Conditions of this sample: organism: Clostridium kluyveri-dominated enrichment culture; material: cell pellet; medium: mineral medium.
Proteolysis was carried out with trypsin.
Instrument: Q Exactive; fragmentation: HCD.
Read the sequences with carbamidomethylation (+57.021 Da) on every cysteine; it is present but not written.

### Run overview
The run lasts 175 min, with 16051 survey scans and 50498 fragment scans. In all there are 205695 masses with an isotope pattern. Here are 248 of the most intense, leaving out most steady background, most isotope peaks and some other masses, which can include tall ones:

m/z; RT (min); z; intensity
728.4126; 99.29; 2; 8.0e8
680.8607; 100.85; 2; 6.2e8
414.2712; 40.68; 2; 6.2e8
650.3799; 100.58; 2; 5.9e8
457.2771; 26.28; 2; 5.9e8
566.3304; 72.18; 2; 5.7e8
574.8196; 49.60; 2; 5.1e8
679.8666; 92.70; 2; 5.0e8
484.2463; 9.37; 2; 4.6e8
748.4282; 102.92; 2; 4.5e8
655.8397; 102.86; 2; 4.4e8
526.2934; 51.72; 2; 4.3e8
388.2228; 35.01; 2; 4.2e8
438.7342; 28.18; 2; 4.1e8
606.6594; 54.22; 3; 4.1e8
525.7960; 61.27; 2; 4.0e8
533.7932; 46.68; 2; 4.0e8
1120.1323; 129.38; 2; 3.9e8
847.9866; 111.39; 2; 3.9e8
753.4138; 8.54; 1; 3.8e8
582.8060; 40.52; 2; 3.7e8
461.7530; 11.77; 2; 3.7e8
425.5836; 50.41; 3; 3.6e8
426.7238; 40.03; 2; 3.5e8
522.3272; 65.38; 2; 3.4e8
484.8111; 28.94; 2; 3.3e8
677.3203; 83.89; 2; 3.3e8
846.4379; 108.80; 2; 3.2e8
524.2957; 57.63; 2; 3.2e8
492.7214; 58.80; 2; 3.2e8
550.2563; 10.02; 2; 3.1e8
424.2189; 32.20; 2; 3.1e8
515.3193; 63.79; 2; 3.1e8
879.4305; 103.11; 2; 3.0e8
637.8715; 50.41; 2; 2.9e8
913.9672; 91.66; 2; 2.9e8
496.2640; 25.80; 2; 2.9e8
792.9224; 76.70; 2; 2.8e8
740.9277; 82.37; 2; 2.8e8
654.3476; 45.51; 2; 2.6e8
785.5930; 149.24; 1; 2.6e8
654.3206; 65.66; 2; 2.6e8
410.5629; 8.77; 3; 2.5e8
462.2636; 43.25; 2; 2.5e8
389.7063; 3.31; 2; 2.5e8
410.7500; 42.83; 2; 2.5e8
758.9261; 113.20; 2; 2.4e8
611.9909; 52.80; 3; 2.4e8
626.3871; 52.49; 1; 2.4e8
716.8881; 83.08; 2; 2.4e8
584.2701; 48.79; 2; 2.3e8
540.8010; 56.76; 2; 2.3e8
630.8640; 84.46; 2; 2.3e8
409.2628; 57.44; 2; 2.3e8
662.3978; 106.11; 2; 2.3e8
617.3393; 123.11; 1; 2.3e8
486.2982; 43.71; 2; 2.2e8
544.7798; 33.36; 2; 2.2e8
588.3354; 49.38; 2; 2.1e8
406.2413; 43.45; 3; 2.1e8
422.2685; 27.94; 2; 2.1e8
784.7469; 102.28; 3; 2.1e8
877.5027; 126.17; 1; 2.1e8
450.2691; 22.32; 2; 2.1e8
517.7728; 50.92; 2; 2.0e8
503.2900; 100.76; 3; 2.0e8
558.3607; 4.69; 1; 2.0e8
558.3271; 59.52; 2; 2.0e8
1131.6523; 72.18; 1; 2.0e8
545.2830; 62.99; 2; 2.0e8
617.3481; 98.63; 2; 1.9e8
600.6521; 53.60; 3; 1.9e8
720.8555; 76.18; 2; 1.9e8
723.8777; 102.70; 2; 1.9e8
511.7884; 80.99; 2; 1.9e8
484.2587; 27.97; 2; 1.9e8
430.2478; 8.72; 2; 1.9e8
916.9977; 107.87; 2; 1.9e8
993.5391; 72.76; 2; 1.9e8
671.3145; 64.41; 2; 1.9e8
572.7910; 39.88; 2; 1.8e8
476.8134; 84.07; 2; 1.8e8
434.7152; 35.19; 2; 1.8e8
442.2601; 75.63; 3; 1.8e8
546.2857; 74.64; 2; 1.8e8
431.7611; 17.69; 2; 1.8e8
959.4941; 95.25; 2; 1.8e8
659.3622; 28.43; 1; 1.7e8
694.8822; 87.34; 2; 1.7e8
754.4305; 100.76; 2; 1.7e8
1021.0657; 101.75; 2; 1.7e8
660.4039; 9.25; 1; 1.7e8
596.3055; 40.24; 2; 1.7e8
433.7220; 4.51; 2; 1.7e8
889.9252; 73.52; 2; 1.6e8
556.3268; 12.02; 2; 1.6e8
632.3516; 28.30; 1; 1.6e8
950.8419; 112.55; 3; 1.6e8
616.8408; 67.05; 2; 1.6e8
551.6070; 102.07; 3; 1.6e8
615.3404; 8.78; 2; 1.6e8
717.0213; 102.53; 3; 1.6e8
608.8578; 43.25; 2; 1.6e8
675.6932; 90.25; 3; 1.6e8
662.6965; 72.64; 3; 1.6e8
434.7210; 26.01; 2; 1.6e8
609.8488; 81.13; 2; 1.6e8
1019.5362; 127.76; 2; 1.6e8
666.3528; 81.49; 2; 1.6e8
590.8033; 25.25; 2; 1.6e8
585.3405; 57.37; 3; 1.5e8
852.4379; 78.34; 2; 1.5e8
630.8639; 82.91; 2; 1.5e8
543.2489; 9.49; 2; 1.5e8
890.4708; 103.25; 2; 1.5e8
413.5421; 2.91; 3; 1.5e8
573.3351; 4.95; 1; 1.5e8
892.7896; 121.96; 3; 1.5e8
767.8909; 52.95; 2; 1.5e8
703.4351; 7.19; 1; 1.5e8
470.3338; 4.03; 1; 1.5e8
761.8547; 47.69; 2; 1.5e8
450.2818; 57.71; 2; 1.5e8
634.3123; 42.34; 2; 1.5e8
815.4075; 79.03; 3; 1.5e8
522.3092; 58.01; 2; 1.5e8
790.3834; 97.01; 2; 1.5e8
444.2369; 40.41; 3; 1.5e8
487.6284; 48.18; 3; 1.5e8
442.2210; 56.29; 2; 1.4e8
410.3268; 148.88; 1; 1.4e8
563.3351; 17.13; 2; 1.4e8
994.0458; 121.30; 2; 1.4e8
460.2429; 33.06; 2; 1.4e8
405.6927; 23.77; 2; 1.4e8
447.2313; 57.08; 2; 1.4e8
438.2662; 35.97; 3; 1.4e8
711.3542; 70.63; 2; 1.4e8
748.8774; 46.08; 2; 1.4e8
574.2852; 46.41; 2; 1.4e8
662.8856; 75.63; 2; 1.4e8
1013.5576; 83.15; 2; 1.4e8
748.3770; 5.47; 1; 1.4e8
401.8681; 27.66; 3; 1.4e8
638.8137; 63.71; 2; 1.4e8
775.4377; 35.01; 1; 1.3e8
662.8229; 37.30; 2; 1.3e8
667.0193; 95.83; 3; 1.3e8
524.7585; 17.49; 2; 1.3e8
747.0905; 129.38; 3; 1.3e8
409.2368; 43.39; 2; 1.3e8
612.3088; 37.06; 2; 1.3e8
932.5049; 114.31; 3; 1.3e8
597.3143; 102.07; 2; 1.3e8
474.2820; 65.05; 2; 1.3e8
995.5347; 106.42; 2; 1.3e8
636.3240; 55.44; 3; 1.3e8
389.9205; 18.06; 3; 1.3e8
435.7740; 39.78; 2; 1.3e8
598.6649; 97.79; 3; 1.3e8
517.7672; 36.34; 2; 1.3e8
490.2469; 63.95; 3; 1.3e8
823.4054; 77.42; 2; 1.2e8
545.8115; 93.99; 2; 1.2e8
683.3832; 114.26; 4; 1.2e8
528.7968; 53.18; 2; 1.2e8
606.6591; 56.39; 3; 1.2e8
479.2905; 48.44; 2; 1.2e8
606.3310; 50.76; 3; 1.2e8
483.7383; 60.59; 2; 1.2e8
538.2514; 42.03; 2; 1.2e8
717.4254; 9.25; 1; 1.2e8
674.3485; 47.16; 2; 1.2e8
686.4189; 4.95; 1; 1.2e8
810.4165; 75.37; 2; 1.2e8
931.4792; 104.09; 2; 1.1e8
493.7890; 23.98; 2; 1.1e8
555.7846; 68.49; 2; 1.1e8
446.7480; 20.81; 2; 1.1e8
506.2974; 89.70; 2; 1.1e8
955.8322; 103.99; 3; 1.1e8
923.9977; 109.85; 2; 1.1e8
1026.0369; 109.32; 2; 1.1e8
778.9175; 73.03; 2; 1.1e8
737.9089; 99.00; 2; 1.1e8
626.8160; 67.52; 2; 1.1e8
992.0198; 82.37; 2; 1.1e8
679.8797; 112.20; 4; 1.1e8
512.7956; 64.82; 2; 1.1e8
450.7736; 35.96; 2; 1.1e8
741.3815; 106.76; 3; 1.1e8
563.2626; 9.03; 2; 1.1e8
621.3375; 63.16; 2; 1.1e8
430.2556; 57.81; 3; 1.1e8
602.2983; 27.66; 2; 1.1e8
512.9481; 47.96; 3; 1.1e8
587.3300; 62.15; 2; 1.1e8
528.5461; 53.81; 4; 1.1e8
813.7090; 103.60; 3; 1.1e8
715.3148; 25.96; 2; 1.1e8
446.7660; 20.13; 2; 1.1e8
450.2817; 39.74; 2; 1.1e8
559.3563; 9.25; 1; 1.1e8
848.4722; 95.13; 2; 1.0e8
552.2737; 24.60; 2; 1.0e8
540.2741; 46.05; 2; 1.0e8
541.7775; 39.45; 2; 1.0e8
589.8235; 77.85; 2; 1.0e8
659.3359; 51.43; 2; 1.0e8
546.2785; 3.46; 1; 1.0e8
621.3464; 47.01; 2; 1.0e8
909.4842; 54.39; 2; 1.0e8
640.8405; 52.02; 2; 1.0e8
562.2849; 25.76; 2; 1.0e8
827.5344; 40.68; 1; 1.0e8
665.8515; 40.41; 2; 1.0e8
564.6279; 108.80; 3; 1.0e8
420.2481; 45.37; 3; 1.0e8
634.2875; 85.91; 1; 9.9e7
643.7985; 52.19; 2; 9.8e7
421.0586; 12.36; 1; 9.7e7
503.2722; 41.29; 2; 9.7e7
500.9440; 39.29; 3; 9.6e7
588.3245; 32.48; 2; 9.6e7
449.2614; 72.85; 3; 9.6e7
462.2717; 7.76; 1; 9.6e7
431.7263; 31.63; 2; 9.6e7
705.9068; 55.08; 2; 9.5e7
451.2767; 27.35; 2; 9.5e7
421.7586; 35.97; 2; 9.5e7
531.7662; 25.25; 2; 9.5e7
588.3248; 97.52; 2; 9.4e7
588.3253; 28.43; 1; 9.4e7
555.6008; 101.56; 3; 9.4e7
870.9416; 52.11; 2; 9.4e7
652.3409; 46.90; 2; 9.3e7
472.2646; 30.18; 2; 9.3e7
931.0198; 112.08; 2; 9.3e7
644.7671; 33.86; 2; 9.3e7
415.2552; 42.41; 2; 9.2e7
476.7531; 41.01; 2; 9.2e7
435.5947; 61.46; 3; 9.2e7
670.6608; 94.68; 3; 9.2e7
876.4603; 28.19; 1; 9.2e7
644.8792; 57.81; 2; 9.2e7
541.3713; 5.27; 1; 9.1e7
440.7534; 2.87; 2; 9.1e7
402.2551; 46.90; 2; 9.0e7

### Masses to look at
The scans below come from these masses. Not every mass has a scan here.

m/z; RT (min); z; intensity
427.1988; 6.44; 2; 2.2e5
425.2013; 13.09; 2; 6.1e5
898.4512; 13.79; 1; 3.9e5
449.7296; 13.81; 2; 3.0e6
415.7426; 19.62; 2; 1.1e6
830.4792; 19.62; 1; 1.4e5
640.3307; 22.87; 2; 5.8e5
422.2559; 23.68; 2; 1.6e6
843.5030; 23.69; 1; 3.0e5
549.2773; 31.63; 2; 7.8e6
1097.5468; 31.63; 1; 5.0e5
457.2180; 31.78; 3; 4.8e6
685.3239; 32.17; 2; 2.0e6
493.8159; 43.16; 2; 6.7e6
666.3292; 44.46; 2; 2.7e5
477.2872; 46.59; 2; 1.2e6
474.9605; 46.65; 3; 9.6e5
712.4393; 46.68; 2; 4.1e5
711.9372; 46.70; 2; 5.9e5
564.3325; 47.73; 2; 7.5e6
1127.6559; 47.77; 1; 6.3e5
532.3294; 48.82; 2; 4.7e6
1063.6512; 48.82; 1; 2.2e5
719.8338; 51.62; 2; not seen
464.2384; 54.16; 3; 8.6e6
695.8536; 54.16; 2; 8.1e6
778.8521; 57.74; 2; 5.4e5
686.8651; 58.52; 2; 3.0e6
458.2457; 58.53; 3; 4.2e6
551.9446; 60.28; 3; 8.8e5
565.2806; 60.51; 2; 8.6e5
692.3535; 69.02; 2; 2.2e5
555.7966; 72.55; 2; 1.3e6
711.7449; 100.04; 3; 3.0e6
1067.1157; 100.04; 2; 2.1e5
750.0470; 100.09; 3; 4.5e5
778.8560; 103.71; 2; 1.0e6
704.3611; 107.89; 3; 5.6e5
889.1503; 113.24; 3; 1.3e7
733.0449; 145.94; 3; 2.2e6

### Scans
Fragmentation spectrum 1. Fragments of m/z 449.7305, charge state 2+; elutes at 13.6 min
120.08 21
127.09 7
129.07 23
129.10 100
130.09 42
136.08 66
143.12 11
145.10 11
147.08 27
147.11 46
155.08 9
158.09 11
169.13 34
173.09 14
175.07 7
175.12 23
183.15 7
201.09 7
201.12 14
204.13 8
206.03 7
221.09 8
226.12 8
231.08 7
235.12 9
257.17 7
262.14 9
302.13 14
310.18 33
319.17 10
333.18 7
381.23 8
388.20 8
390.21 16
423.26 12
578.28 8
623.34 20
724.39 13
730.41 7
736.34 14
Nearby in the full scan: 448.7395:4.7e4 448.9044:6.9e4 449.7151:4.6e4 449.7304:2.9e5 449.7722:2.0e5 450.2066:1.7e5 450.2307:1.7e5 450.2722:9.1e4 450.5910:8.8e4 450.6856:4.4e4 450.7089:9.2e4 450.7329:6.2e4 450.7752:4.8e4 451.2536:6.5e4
Identified fragments:
129.10,y1-H2O
130.09,y1-NH3
136.08,Imm-Y
147.08,a2
147.11,y1
175.07,b2
302.13,int TAE
310.18,y2
423.26,y3
623.34,y5
724.39,y6
Best candidate: SSTAEIYK, probability 98%

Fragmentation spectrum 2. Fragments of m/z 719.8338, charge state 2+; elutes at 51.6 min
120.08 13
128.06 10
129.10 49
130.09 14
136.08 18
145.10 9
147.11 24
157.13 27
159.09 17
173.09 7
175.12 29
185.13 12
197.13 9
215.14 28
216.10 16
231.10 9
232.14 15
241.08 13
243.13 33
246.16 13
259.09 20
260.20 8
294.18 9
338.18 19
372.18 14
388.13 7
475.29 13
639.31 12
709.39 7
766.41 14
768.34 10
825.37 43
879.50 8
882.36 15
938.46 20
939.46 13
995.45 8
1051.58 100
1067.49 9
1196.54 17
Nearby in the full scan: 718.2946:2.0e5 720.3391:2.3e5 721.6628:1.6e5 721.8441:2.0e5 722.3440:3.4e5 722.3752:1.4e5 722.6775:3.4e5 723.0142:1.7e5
Identified fragments:
136.08,Imm-Y
175.12,y1
215.14,a2
243.13,b2
338.18,y2
372.18,b3
388.13,int EEE
639.31,y5
768.34,y6
825.37,y7
938.46,y8
1067.49,y9
1196.54,y10
Best candidate: IEEELGETAEYR, probability 90%

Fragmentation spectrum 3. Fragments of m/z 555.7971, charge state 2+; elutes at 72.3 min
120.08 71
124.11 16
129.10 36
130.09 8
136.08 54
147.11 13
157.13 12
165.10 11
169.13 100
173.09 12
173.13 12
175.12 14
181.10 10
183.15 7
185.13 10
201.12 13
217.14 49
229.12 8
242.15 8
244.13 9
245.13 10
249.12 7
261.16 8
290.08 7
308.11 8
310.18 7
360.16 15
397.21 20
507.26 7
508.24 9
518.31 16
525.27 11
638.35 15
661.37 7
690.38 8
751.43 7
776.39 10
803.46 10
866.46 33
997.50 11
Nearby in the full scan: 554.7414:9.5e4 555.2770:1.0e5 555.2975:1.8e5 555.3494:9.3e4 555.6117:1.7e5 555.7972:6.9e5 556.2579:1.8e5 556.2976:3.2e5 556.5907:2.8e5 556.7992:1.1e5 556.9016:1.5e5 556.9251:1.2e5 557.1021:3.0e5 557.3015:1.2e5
Identified fragments:
129.10,y1-H2O
130.09,y1-NH3
136.08,Imm-Y
147.11,y1
217.14,a2
245.13,b2
310.18,y2
360.16,b3
397.21,y3
507.26,y4-H2O
508.24,y4-NH3
525.27,y4
638.35,y5
751.43,y6
866.46,y7
997.50,y8
Best candidate: LMDIIQSYK, probability 99%

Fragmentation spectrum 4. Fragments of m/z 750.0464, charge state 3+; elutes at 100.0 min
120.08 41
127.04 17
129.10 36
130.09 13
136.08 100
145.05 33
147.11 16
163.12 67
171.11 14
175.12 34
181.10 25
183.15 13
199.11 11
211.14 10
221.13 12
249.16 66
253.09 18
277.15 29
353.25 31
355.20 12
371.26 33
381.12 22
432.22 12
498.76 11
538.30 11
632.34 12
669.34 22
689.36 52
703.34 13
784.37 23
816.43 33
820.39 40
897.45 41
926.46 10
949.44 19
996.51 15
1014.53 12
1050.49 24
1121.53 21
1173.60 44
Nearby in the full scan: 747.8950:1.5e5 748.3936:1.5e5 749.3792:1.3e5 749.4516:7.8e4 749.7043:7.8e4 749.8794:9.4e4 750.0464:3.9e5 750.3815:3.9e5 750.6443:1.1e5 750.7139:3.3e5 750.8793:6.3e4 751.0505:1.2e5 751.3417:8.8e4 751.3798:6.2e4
Identified fragments:
136.08,Imm-Y
175.12,y1
183.15,a2
211.14,b2
355.20,int PSAV
432.22,y3
632.34,y5
689.36,y6
816.43,b8
820.39,y7
949.44,y8
996.51,b10-H2O
1014.53,b10
1050.49,y9
1121.53,y10
Best candidate: IPSAVGYQPTLATEMGSLQER, probability 99%

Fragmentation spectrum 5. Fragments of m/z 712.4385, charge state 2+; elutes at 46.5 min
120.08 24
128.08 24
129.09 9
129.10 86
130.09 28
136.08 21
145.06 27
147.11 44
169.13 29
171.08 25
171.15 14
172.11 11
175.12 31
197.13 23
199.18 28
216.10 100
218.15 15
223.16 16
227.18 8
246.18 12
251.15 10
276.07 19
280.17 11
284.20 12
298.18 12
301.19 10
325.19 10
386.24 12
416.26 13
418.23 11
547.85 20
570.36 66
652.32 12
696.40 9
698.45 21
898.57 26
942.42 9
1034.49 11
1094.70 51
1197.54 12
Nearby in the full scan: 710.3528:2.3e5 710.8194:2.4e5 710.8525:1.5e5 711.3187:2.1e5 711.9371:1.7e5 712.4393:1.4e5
Identified fragments:
129.10,y1-H2O
130.09,y1-NH3
145.06,b2
147.11,y1
169.13,int PV-CO
197.13,int PV
216.10,b3
246.18,y2
280.17,int PVT-H2O
298.18,int PVT
325.19,int PVQ
547.85,y10++
570.36,y5
698.45,y6
898.57,y8
1094.70,y10
Best candidate: SGALPVTVKPVQVK via the M+1 peak, probability 99%

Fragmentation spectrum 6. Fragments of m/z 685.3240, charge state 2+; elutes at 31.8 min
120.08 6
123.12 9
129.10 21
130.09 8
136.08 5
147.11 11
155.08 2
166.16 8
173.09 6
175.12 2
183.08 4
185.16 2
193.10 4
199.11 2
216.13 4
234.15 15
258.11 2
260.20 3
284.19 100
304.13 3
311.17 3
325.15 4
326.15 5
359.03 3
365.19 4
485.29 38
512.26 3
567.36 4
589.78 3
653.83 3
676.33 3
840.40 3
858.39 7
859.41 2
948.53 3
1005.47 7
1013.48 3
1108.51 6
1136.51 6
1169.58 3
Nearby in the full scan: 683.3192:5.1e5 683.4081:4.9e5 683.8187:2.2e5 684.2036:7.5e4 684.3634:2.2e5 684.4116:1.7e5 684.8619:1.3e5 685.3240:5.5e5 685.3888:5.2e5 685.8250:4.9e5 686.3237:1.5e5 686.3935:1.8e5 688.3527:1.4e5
Identified fragments:
120.08,Imm-F
129.10,y1-H2O
130.09,y1-NH3
147.11,y1
173.09,a2
183.08,b2-H2O
216.13,y2-H2O
234.15,y2
258.11,b3
365.19,y3
512.26,y4
676.33,precursor-H2O++
840.40,b8-H2O
858.39,b8
1005.47,b9
1013.48,y8
1108.51,a10
1136.51,b10
1169.58,y10
Best candidate: EAGVSREEFMSK, probability 99%

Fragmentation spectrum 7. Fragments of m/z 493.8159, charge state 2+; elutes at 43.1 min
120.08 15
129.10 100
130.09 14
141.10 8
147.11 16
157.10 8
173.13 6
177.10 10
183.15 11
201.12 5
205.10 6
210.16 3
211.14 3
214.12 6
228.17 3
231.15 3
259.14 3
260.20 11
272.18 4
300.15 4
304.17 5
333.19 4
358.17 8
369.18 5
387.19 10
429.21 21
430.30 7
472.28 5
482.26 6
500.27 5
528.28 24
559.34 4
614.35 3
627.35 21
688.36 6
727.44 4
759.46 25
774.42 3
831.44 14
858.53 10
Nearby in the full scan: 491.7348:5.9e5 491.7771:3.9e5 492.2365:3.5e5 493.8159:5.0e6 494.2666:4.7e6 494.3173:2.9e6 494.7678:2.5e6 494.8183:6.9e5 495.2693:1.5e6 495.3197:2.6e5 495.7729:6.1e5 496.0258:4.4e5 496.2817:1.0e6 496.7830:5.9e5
Identified fragments:
129.10,y1-H2O
130.09,y1-NH3
147.11,y1
210.16,b2-H2O
211.14,b2-NH3
228.17,b2
260.20,y2
300.15,int IEG
387.19,int SIEG
430.30,y4
559.34,y5
614.35,b6
727.44,b7
759.46,y7
858.53,y8
Best candidate: KVSIEGIIK, probability 99%

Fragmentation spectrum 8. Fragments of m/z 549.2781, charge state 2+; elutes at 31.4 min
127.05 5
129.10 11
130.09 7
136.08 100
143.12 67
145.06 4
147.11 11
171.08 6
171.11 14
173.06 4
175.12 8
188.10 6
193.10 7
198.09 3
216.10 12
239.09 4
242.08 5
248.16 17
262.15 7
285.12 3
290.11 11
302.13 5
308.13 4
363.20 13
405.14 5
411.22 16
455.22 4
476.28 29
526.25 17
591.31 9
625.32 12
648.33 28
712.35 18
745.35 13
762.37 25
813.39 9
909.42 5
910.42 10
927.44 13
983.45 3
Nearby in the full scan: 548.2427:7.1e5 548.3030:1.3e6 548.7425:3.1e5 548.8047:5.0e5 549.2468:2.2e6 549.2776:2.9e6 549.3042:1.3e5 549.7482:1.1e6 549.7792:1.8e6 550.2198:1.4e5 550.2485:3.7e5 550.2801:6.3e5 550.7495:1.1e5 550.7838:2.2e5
Identified fragments:
129.10,y1-H2O
130.09,y1-NH3
136.08,Imm-Y
143.12,a2
147.11,y1
171.11,b2
188.10,int NT-CO
198.09,int NT-H2O
216.10,int NT
248.16,y2
302.13,int SVD
411.22,y3
455.22,b5-H2O
526.25,y4
625.32,y5
712.35,y6
813.39,y7
909.42,y8-H2O
910.42,y8-NH3
927.44,y8
Best candidate: GLNTSVDYTK, probability 99%

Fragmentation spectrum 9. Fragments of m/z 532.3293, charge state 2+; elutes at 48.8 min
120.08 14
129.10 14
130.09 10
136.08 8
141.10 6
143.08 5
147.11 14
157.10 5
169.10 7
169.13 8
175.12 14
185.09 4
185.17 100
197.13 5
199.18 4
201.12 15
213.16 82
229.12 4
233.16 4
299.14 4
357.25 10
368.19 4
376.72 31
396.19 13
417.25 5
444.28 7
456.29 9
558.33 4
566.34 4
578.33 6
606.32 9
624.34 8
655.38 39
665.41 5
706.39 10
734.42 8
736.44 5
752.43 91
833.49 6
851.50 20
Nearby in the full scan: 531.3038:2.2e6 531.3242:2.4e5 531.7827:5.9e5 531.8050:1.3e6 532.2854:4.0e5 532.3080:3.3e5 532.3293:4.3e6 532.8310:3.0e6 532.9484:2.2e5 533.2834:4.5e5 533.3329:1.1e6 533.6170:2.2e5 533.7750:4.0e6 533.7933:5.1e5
Identified fragments:
129.10,y1-H2O
130.09,y1-NH3
147.11,y1
157.10,int SP-CO
169.13,int VP-CO
185.09,int SP
185.17,a2
197.13,int VP
213.16,b2
299.14,int PNS
357.25,y3
376.72,y7++
396.19,int PPNS
417.25,y8-H2O++
444.28,y4
558.33,y5
606.32,int PPNSPI
655.38,y6
734.42,y7-H2O
752.43,y7
833.49,y8-H2O
851.50,y8
Best candidate: LVVPPNSPIK, probability 99%

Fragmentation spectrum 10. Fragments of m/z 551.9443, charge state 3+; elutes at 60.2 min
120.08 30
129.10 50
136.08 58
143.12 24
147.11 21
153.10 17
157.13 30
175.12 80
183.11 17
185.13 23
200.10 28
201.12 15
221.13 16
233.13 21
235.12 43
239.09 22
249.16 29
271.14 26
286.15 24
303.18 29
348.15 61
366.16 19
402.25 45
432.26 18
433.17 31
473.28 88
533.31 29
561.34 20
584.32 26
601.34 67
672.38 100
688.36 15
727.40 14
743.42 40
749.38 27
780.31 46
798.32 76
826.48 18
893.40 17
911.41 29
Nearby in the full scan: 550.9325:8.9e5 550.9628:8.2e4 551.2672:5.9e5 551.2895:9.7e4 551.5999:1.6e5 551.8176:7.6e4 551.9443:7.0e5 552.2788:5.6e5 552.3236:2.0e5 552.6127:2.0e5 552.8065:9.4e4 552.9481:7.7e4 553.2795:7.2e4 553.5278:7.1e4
Identified fragments:
136.08,Imm-Y
157.13,int LA-CO
175.12,y1
185.13,int LA
200.10,int AQ
235.12,b2
271.14,int AAQ
286.15,y2-NH3
303.18,y2
348.15,b3-H2O
366.16,b3
402.25,y3
433.17,int PYGD
473.28,y4
584.32,y5-NH3
601.34,y5
672.38,y6
743.42,y7
780.31,b7-H2O
798.32,b7
893.40,b8-H2O
911.41,b8
Best candidate: HPMPYGDLAAQAVQR, probability 99%

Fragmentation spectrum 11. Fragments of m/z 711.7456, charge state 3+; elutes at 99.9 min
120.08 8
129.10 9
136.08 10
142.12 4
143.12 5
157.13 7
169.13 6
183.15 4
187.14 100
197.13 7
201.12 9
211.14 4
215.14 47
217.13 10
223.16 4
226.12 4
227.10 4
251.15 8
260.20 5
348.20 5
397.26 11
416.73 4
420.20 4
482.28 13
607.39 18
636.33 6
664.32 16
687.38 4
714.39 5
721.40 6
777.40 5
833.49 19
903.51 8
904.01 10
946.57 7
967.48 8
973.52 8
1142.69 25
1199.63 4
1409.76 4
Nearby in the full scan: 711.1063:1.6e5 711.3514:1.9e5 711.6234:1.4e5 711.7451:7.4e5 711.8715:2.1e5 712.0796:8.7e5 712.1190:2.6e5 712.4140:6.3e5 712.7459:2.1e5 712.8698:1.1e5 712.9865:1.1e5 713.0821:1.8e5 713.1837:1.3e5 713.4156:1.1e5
Identified fragments:
120.08,Imm-F
129.10,y1-H2O
183.15,int LP-CO
187.14,a2
197.13,b2-H2O
211.14,int LP
215.14,b2
223.16,int LH-CO
226.12,int PQ
227.10,int PE
251.15,int LH
260.20,y2
348.20,int PLH
397.26,y3
420.20,int GPQH
607.39,y5
664.32,int PFGPQH
687.38,int PEPLHL
833.49,y7
903.51,y16++
904.01,y16++ 13C
946.57,y8
973.52,b9-H2O
1142.69,y10
Best candidate: TILPFGPQHPVLPEPLHLK, probability 90%

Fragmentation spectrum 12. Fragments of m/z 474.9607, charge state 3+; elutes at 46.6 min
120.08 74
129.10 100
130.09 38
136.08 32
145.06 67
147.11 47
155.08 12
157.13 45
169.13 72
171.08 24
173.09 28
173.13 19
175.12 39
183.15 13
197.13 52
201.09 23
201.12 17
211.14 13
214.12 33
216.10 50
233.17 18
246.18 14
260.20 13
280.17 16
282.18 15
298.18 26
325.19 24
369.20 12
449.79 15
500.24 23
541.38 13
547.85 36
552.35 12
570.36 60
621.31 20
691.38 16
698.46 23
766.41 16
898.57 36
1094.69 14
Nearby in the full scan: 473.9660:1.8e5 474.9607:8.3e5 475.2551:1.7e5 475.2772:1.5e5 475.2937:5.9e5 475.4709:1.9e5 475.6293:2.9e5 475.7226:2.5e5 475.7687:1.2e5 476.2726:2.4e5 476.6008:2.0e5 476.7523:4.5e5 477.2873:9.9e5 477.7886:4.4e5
Identified fragments:
129.10,y1-H2O
130.09,y1-NH3
145.06,b2
147.11,y1
216.10,b3
246.18,y2
280.17,int PVT-H2O
282.18,int ALP
298.18,int PVT
325.19,int PVQ
449.79,y8++
547.85,y10++
570.36,y5
698.46,y6
898.57,y8
1094.69,y10
Best candidate: SGALPVTVKPVQVK, probability 99%

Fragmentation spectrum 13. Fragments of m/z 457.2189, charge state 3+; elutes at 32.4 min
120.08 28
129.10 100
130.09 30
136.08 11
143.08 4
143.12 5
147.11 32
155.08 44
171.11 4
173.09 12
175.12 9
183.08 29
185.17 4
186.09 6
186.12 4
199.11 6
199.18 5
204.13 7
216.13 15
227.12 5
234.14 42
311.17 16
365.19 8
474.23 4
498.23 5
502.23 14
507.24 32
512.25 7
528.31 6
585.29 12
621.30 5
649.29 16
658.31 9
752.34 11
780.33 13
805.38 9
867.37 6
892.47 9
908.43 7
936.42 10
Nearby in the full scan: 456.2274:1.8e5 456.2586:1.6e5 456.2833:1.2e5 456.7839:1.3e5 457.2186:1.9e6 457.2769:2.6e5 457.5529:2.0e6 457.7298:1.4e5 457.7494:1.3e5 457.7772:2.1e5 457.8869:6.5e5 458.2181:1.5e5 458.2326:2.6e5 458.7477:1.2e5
Same neutral mass as scan 6, in a different charge state. The peaks in common include scan 6's y1, y2, y3 and y4.
Identified fragments:
120.08,Imm-F
129.10,y1-H2O
130.09,y1-NH3
147.11,y1
173.09,a2
183.08,b2-H2O
216.13,y2-H2O
234.14,y2
365.19,y3
498.23,y8-H2O++
502.23,int SREE
507.24,y8++
512.25,y4
585.29,y10++
908.43,y7-H2O
Best candidate: EAGVSREEFMSK, probability 99%

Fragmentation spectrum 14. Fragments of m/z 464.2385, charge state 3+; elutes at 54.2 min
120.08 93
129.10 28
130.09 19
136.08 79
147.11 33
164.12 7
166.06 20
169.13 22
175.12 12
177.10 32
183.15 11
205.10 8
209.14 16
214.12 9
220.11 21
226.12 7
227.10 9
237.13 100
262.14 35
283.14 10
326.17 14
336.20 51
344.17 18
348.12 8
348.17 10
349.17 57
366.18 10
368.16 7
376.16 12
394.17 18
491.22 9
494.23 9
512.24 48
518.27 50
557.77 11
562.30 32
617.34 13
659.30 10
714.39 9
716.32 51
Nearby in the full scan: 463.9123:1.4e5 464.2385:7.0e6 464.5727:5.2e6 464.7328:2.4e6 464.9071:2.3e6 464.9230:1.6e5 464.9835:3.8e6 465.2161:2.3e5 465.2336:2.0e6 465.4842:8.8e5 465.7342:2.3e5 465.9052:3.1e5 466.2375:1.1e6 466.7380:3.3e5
Identified fragments:
120.08,Imm-F
129.10,y1-H2O
130.09,y1-NH3
136.08,Imm-Y
147.11,y1
177.10,int GF-CO
205.10,int GF
209.14,a2
227.10,int EP
237.13,b2
262.14,y2
326.17,int VEP
336.20,b3
348.17,int HVE-H2O
349.17,y3
366.18,int HVE
368.16,int GFY
494.23,y4-H2O
512.24,y4
562.30,b5
659.30,y5
714.39,b7-H2O
716.32,y6
Best candidate: VHVEPIGFYSDK, probability 99%

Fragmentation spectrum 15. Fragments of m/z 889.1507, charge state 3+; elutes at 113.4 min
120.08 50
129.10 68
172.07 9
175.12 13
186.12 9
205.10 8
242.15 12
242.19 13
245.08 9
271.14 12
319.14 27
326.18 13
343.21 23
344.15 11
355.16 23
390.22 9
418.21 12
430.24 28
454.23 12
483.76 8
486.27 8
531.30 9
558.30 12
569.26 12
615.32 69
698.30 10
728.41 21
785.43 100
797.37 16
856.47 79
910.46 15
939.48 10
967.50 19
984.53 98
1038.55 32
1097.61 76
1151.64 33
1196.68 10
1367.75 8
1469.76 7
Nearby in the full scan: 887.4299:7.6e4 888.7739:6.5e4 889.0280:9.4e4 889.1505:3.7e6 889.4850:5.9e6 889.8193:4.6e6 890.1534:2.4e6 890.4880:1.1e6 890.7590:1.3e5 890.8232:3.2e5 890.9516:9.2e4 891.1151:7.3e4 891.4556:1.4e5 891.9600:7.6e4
Identified fragments:
120.08,Imm-F
172.07,int GN
175.12,y1
205.10,int FG
242.15,int IQ
242.19,b2
245.08,int DE
271.14,y5-NH3++
319.14,int FGN
326.18,y3-NH3
343.21,y3
344.15,int VDE
355.16,int PEQ
418.21,int FGNV
430.24,y4
454.23,int PEQV
483.76,y10-H2O++
558.30,y5
569.26,int PEQVD
615.32,y6
698.30,int PEQVDE
728.41,y7
785.43,y8
856.47,y9
939.48,b8
967.50,y10-NH3
984.53,y10
1038.55,b9
1097.61,y11
1151.64,b10
1196.68,y12
1367.75,y14
1469.76,b13
Best candidate: IKPEQVDEVIFGNVIQAGLGQSPAR, probability 99%

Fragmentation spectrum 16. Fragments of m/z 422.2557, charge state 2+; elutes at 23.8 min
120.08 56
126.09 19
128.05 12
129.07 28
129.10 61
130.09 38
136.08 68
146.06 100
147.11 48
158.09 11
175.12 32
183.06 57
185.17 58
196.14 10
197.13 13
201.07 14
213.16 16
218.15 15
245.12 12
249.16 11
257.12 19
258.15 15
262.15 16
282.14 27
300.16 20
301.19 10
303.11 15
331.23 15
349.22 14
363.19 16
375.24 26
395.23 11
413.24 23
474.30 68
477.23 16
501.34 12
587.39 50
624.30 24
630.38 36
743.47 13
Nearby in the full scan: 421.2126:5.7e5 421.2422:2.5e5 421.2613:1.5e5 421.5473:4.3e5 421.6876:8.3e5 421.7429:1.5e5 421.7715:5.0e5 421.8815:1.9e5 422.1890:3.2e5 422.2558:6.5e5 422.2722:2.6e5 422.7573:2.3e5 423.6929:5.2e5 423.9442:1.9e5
Identified fragments:
129.07,b2
158.09,y1-NH3
175.12,y1
245.12,y2-NH3
257.12,b3
262.15,y2
349.22,y6-H2O++
375.24,y3
474.30,y4
587.39,y5
Best candidate: GAQIVISR, probability 95%

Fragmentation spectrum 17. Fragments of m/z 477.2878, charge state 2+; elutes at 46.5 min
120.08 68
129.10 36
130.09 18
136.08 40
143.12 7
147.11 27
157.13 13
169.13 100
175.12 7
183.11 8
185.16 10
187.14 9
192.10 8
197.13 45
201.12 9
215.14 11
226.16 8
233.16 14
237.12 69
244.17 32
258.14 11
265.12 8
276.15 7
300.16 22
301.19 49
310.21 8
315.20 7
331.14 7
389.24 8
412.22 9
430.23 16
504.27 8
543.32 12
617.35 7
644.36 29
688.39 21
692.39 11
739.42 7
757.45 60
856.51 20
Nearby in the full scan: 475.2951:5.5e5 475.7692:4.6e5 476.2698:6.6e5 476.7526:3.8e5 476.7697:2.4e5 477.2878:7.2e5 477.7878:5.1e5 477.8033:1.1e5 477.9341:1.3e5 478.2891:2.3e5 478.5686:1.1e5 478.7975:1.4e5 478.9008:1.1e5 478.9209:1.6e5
Identified fragments:
129.10,y1-H2O
130.09,y1-NH3
147.11,y1
169.13,a2
187.14,int IT-CO
197.13,b2
215.14,int IT
226.16,y2-H2O
244.17,y2
300.16,int IEG
301.19,y3
310.21,b3
412.22,y4-H2O
430.23,y4
543.32,y5
644.36,y6
757.45,y7
856.51,y8
Best candidate: PVITIEGPK, probability 99%

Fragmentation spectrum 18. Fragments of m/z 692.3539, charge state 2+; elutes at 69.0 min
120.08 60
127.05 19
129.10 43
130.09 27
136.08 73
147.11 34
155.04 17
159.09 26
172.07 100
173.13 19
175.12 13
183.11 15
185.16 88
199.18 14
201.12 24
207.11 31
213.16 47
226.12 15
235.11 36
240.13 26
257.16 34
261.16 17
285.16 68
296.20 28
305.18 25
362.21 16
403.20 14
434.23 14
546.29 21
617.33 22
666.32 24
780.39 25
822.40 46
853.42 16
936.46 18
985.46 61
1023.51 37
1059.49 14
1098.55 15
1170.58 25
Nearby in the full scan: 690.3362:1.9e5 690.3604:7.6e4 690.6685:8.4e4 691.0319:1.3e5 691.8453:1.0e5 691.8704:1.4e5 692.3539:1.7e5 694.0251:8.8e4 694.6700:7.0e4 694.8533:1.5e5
Identified fragments:
129.10,y1-H2O
130.09,y1-NH3
136.08,Imm-Y
147.11,y1
155.04,b2-NH3
172.07,b2
201.12,y2-NH3
257.16,a3
285.16,b3
305.18,y3
434.23,y4
666.32,y6
822.40,y8
985.46,y9
1098.55,y10
Best candidate: GNIIYGVTMESAK via the M+1 peak, probability 99%

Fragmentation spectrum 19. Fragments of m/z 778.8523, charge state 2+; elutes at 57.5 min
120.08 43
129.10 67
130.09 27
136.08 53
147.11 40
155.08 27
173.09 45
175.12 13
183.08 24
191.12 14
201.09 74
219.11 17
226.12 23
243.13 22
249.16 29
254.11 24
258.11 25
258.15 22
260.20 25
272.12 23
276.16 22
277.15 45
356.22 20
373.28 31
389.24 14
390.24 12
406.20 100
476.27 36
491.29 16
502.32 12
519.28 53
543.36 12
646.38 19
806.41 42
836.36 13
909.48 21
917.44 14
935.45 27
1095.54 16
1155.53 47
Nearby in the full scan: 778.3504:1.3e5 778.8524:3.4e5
Identified fragments:
129.10,y1-H2O
130.09,y1-NH3
136.08,Imm-Y
147.11,y1
173.09,a2
183.08,b2-H2O
201.09,b2
243.13,int IE
254.11,b3-H2O
258.11,int AEG
258.15,y2-H2O
272.12,b3
276.16,y2
389.24,y3
476.27,y4
646.38,y6
806.41,y7
917.44,y8-H2O
935.45,y8
1155.53,y10
Best candidate: EAAEGYECGLSIEK via the M+1 peak, probability 99%

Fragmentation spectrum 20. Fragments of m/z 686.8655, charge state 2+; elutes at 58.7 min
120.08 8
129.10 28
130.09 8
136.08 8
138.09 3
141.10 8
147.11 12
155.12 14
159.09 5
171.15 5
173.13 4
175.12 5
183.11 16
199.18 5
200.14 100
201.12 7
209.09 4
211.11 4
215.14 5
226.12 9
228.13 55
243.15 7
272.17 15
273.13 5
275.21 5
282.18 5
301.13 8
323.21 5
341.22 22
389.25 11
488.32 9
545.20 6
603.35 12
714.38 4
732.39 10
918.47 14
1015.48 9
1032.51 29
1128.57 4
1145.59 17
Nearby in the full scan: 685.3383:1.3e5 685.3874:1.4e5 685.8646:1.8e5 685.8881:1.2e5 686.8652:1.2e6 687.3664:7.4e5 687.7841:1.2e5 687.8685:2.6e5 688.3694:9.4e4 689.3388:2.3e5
Identified fragments:
129.10,y1-H2O
130.09,y1-NH3
147.11,y1
159.09,Imm-W
200.14,a2
211.11,b2-NH3
228.13,b2
273.13,int NW-CO
275.21,y2
301.13,int NW
323.21,b3-H2O
341.22,b3
389.25,y3
488.32,y4
545.20,int NWED
603.35,y5
714.38,y6-H2O
732.39,y6
918.47,y7
1015.48,y8-NH3
1032.51,y8
1128.57,y9-NH3
1145.59,y9
Best candidate: NLINWEDVNKK, probability 99%

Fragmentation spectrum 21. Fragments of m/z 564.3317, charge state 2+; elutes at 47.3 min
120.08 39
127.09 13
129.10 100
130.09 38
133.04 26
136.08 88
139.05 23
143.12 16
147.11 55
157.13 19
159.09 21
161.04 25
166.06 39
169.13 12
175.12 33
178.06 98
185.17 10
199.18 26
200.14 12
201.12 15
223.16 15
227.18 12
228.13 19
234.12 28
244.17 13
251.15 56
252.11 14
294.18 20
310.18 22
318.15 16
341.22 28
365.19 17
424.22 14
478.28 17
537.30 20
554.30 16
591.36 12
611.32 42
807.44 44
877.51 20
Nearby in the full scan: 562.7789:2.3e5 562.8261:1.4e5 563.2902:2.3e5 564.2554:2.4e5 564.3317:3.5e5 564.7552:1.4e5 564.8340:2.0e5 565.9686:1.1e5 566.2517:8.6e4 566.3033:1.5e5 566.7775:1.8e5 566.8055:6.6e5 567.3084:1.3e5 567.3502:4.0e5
Identified fragments:
129.10,y1-H2O
130.09,y1-NH3
136.08,Imm-Y
147.11,y1
223.16,a2
251.15,b2
310.18,y2
341.22,int NLI
365.19,b3
424.22,y3
478.28,b4
537.30,y4
591.36,b5
877.51,y7
Best candidate: IHNLILNYK, probability 99%

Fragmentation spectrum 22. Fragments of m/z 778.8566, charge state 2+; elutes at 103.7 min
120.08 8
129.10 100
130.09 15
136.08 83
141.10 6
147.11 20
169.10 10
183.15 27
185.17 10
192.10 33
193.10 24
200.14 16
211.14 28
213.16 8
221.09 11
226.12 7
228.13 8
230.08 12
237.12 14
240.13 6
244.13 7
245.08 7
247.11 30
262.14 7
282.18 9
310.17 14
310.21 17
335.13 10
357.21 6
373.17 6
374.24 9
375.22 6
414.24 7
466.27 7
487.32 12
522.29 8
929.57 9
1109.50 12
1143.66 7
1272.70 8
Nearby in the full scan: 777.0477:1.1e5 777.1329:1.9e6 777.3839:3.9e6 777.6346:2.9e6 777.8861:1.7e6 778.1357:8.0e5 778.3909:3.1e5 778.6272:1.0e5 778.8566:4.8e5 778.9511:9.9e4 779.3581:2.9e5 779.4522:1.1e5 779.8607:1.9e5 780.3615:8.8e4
Identified fragments:
120.08,Imm-F
129.10,y1-H2O
130.09,y1-NH3
136.08,Imm-Y
147.11,y1
193.10,a2
221.09,b2
244.13,y2-H2O
262.14,y2
335.13,b3
357.21,y3-H2O
375.22,y3
522.29,y4
1109.50,y9
Best candidate: GYNIDEVDEFLDK, probability 99%
Probably co-isolated: GVKEDVSELILNIK, charge 2, m/z 778.95; its peaks: y3 374.24, b4 414.24, y4 487.32, y8 929.57, y10 1143.66, y11 1272.70

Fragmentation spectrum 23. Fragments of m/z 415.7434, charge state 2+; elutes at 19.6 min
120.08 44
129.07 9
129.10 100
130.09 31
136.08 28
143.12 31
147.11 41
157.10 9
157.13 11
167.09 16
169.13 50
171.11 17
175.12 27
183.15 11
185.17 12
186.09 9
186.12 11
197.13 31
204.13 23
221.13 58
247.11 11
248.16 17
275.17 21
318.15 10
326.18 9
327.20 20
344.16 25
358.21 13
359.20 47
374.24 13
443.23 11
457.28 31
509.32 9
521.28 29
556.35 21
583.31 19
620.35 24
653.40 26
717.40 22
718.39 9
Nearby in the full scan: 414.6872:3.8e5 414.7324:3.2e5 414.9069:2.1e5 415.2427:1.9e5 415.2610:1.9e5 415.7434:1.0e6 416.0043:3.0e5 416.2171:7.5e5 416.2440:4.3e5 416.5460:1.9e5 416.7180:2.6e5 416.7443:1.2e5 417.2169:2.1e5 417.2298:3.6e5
Identified fragments:
129.10,y1-H2O
130.09,y1-NH3
147.11,y1
183.15,a2
186.12,y2-H2O
204.13,y2
275.17,y3
318.15,int M[+15.9949]VA
327.20,y7-CH4SO++
344.16,int PVM[+15.9949]
359.20,y7++
374.24,y4
443.23,int PVM[+15.9949]V
457.28,y5-CH4SO
521.28,y5
556.35,y6-CH4SO
620.35,y6
653.40,y7-CH4SO
717.40,y7
Best candidate: IPVM[+15.9949]VAGK, probability 99%

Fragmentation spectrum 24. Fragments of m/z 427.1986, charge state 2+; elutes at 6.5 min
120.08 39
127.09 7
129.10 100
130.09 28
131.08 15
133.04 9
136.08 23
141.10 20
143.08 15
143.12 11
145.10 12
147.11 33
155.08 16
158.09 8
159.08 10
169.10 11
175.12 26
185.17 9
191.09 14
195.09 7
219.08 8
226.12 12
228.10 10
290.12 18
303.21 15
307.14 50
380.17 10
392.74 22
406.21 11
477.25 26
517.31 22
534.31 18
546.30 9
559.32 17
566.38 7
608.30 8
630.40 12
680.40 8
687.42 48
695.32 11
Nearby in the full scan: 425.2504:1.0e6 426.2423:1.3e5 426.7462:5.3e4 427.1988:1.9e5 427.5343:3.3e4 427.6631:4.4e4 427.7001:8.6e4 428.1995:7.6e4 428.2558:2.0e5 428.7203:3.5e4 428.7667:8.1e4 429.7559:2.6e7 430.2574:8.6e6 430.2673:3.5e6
Identified fragments:
129.10,y1-H2O
130.09,y1-NH3
131.08,a2
133.04,Imm-C(cam)
147.11,y1
159.08,b2
228.10,b3-H2O
290.12,y2-NH3
307.14,y2
406.21,y3
477.25,y4
695.32,y6
Best candidate: ASSMAVCK, probability 99%

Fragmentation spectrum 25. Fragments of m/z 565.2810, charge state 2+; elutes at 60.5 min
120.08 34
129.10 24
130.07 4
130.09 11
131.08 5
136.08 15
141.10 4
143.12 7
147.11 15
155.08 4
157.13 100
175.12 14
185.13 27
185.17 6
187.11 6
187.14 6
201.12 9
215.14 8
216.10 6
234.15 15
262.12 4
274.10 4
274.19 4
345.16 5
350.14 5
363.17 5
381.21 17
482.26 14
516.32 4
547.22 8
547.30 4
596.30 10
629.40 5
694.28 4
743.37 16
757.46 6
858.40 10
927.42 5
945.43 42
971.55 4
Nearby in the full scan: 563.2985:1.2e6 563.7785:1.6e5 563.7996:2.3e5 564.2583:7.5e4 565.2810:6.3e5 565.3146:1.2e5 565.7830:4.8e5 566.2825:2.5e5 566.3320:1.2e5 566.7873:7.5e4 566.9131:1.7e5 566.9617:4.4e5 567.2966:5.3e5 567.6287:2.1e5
Identified fragments:
120.08,Imm-F
129.10,y1-H2O
130.09,y1-NH3
147.11,y1
157.13,a2
185.13,b2
201.12,int LS
216.10,int NT
234.15,y2
262.12,int FN
345.16,int FNT-H2O
350.14,int SDF
363.17,int FNT
381.21,y3
482.26,y4
596.30,y5
743.37,y6
858.40,y7
927.42,y8-H2O
945.43,y8
Best candidate: ALSDFNTFSK, probability 99%

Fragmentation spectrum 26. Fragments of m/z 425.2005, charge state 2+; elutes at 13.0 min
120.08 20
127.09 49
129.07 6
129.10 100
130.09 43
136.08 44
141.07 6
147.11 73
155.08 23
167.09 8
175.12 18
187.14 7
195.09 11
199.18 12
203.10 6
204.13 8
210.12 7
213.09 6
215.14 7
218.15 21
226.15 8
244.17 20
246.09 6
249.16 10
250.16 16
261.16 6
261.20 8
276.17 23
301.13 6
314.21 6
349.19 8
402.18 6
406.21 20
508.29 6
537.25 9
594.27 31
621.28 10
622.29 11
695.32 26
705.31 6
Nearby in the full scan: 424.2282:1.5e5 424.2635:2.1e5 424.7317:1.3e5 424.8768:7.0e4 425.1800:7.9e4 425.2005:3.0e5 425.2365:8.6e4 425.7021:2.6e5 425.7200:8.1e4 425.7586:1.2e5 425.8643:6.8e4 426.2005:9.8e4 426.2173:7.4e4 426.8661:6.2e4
Identified fragments:
127.09,a2
129.10,y1-H2O
130.09,y1-NH3
147.11,y1
155.08,b2
218.15,y2
246.09,int GMG
349.19,y3
406.21,y4
537.25,y5
594.27,y6
695.32,y7
Best candidate: GPTGMGMAK, probability 99%

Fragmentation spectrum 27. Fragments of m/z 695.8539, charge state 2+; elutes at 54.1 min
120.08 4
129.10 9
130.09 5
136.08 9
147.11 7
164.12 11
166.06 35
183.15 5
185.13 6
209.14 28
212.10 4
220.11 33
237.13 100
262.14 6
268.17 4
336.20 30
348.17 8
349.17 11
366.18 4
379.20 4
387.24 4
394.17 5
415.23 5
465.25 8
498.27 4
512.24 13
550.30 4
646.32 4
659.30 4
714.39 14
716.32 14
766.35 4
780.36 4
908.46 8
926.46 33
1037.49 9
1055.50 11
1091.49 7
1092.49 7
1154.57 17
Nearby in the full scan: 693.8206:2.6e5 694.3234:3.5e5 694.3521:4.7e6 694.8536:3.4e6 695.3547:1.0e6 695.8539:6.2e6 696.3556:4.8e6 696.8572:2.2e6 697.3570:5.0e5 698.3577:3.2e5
The same neutral mass as scan 14, in a different charge state and at about the same time. Recurring here: that scan's b2, b3, y1, y2, y3, y4, y5 and y6.
Identified fragments:
120.08,Imm-F
129.10,y1-H2O
130.09,y1-NH3
136.08,Imm-Y
147.11,y1
209.14,a2
237.13,b2
262.14,y2
268.17,int PIG
336.20,b3
348.17,int HVE-H2O
349.17,y3
366.18,int HVE
415.23,int PIGF
465.25,b4
512.24,y4
646.32,y11++
659.30,y5
714.39,b7-H2O
716.32,y6
926.46,y8
1037.49,y9-H2O
1055.50,y9
1154.57,y10
Best candidate: VHVEPIGFYSDK, probability 99%

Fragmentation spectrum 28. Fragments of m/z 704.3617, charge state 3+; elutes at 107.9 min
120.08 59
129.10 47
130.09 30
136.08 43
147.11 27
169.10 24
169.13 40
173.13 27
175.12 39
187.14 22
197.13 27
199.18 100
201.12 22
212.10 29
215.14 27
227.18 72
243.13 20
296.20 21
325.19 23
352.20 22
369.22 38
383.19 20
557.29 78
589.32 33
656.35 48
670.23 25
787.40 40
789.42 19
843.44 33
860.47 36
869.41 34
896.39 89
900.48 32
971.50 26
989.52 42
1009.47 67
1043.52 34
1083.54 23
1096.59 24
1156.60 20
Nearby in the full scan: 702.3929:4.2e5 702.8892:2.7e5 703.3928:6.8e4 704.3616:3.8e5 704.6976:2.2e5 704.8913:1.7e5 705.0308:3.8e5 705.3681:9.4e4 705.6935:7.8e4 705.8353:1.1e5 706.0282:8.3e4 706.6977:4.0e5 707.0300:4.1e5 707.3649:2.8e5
Identified fragments:
129.10,y1-H2O
130.09,y1-NH3
147.11,y1
187.14,int TI-CO
197.13,int TI-H2O
199.18,a2
201.12,y2-NH3
215.14,int TI
227.18,b2
243.13,int LE
589.32,y5
843.44,y8-NH3
860.47,y8
896.39,b7
971.50,y9-H2O
989.52,y9
1009.47,b8
Best candidate: ILCEHENILEGTIEELAK, probability 90%

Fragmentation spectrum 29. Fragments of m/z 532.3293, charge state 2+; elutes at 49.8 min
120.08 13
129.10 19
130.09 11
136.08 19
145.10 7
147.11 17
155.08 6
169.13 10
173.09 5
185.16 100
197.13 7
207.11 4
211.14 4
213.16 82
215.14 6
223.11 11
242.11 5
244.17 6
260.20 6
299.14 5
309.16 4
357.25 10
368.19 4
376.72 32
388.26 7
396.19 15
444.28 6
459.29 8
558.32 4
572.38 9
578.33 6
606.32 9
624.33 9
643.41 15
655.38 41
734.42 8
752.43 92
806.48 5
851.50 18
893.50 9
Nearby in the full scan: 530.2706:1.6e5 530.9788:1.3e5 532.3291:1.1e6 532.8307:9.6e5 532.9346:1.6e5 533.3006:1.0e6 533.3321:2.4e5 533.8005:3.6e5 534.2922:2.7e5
The same precursor as scan 9. Shared peaks include scan 9's y1, y3, y4, y5, y6, y7, y7++ and y8.
Identified fragments:
129.10,y1-H2O
130.09,y1-NH3
147.11,y1
169.13,int VP-CO
185.16,a2
197.13,int VP
211.14,int PI
213.16,b2
260.20,y2
299.14,int PNS
309.16,int PPN
357.25,y3
376.72,y7++
396.19,int PPNS
444.28,y4
558.32,y5
606.32,int PPNSPI
655.38,y6
734.42,y7-H2O
752.43,y7
851.50,y8
Best candidate: LVVPPNSPIK, probability 99%

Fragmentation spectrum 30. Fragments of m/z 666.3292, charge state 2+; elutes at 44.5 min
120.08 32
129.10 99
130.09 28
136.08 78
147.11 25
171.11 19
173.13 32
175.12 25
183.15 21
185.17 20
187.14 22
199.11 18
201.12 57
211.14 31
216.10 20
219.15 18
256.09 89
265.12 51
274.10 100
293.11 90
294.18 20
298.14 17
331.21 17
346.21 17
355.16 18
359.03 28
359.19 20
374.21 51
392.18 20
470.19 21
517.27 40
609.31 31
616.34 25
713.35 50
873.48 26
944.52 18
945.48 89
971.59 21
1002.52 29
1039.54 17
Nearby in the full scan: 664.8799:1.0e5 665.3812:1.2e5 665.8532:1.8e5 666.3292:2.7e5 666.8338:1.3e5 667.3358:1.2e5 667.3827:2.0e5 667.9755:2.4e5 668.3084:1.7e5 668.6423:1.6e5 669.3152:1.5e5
Identified fragments:
129.10,y1-H2O
130.09,y1-NH3
136.08,Imm-Y
147.11,y1
265.12,a2
293.11,b2
392.18,b3
470.19,int NPEE
713.35,y6
1039.54,y9
Best candidate: YEVLNPEENPK, probability 90%

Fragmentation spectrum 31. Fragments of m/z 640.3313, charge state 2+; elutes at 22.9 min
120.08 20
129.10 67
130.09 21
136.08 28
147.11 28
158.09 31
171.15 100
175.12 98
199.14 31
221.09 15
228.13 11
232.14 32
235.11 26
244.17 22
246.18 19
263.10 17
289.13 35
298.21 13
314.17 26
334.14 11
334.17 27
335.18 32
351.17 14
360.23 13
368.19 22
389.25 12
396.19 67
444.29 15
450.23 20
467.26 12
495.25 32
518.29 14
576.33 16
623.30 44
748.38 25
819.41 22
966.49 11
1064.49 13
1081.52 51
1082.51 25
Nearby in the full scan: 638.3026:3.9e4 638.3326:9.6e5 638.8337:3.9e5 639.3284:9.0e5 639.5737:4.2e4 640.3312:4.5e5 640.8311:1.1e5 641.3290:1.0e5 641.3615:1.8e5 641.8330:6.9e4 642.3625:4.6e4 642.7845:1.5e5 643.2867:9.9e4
Identified fragments:
120.08,Imm-F
129.10,y1-H2O
130.09,y1-NH3
147.11,y1
171.15,a2
199.14,b2
314.17,b3
334.14,int DFA
389.25,y3
518.29,y4
748.38,y6
819.41,y7
966.49,y8
1064.49,y9-NH3
1081.52,y9
Best candidate: VVDFATEENKK, probability 99%

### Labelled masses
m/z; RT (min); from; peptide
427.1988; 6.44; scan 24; ASSMAVCK
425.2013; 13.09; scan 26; GPTGMGMAK
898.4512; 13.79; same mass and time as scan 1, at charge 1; SSTAEIYK
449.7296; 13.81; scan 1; SSTAEIYK
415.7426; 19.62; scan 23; IPVM[+15.9949]VAGK
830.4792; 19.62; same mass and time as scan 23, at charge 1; IPVM[+15.9949]VAGK
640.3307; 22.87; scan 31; VVDFATEENKK
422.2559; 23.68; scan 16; GAQIVISR
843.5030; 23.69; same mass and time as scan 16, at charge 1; GAQIVISR
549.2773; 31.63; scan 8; GLNTSVDYTK
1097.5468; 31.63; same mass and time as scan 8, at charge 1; GLNTSVDYTK
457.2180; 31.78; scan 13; EAGVSREEFMSK
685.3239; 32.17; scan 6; EAGVSREEFMSK
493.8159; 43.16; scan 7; KVSIEGIIK
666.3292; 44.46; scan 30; YEVLNPEENPK
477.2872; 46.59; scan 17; PVITIEGPK
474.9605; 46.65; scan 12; SGALPVTVKPVQVK
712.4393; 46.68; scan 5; SGALPVTVKPVQVK via the M+1 peak
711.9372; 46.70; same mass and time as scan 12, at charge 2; SGALPVTVKPVQVK
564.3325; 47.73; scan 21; IHNLILNYK
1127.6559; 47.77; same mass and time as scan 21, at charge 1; IHNLILNYK
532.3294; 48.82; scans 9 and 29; LVVPPNSPIK
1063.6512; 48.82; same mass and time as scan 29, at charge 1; LVVPPNSPIK
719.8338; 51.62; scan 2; IEEELGETAEYR
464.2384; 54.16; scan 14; VHVEPIGFYSDK
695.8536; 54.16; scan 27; VHVEPIGFYSDK
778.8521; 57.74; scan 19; EAAEGYECGLSIEK via the M+1 peak
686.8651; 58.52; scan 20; NLINWEDVNKK
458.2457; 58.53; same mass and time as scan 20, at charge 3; NLINWEDVNKK
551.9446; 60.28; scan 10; HPMPYGDLAAQAVQR
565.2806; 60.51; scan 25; ALSDFNTFSK
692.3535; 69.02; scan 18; GNIIYGVTMESAK via the M+1 peak
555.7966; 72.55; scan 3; LMDIIQSYK
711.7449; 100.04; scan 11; TILPFGPQHPVLPEPLHLK
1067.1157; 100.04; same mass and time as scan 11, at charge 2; TILPFGPQHPVLPEPLHLK
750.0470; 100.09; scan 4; IPSAVGYQPTLATEMGSLQER
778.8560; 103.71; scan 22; GYNIDEVDEFLDK
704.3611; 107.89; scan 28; ILCEHENILEGTIEELAK
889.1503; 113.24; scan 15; IKPEQVDEVIFGNVIQAGLGQSPAR
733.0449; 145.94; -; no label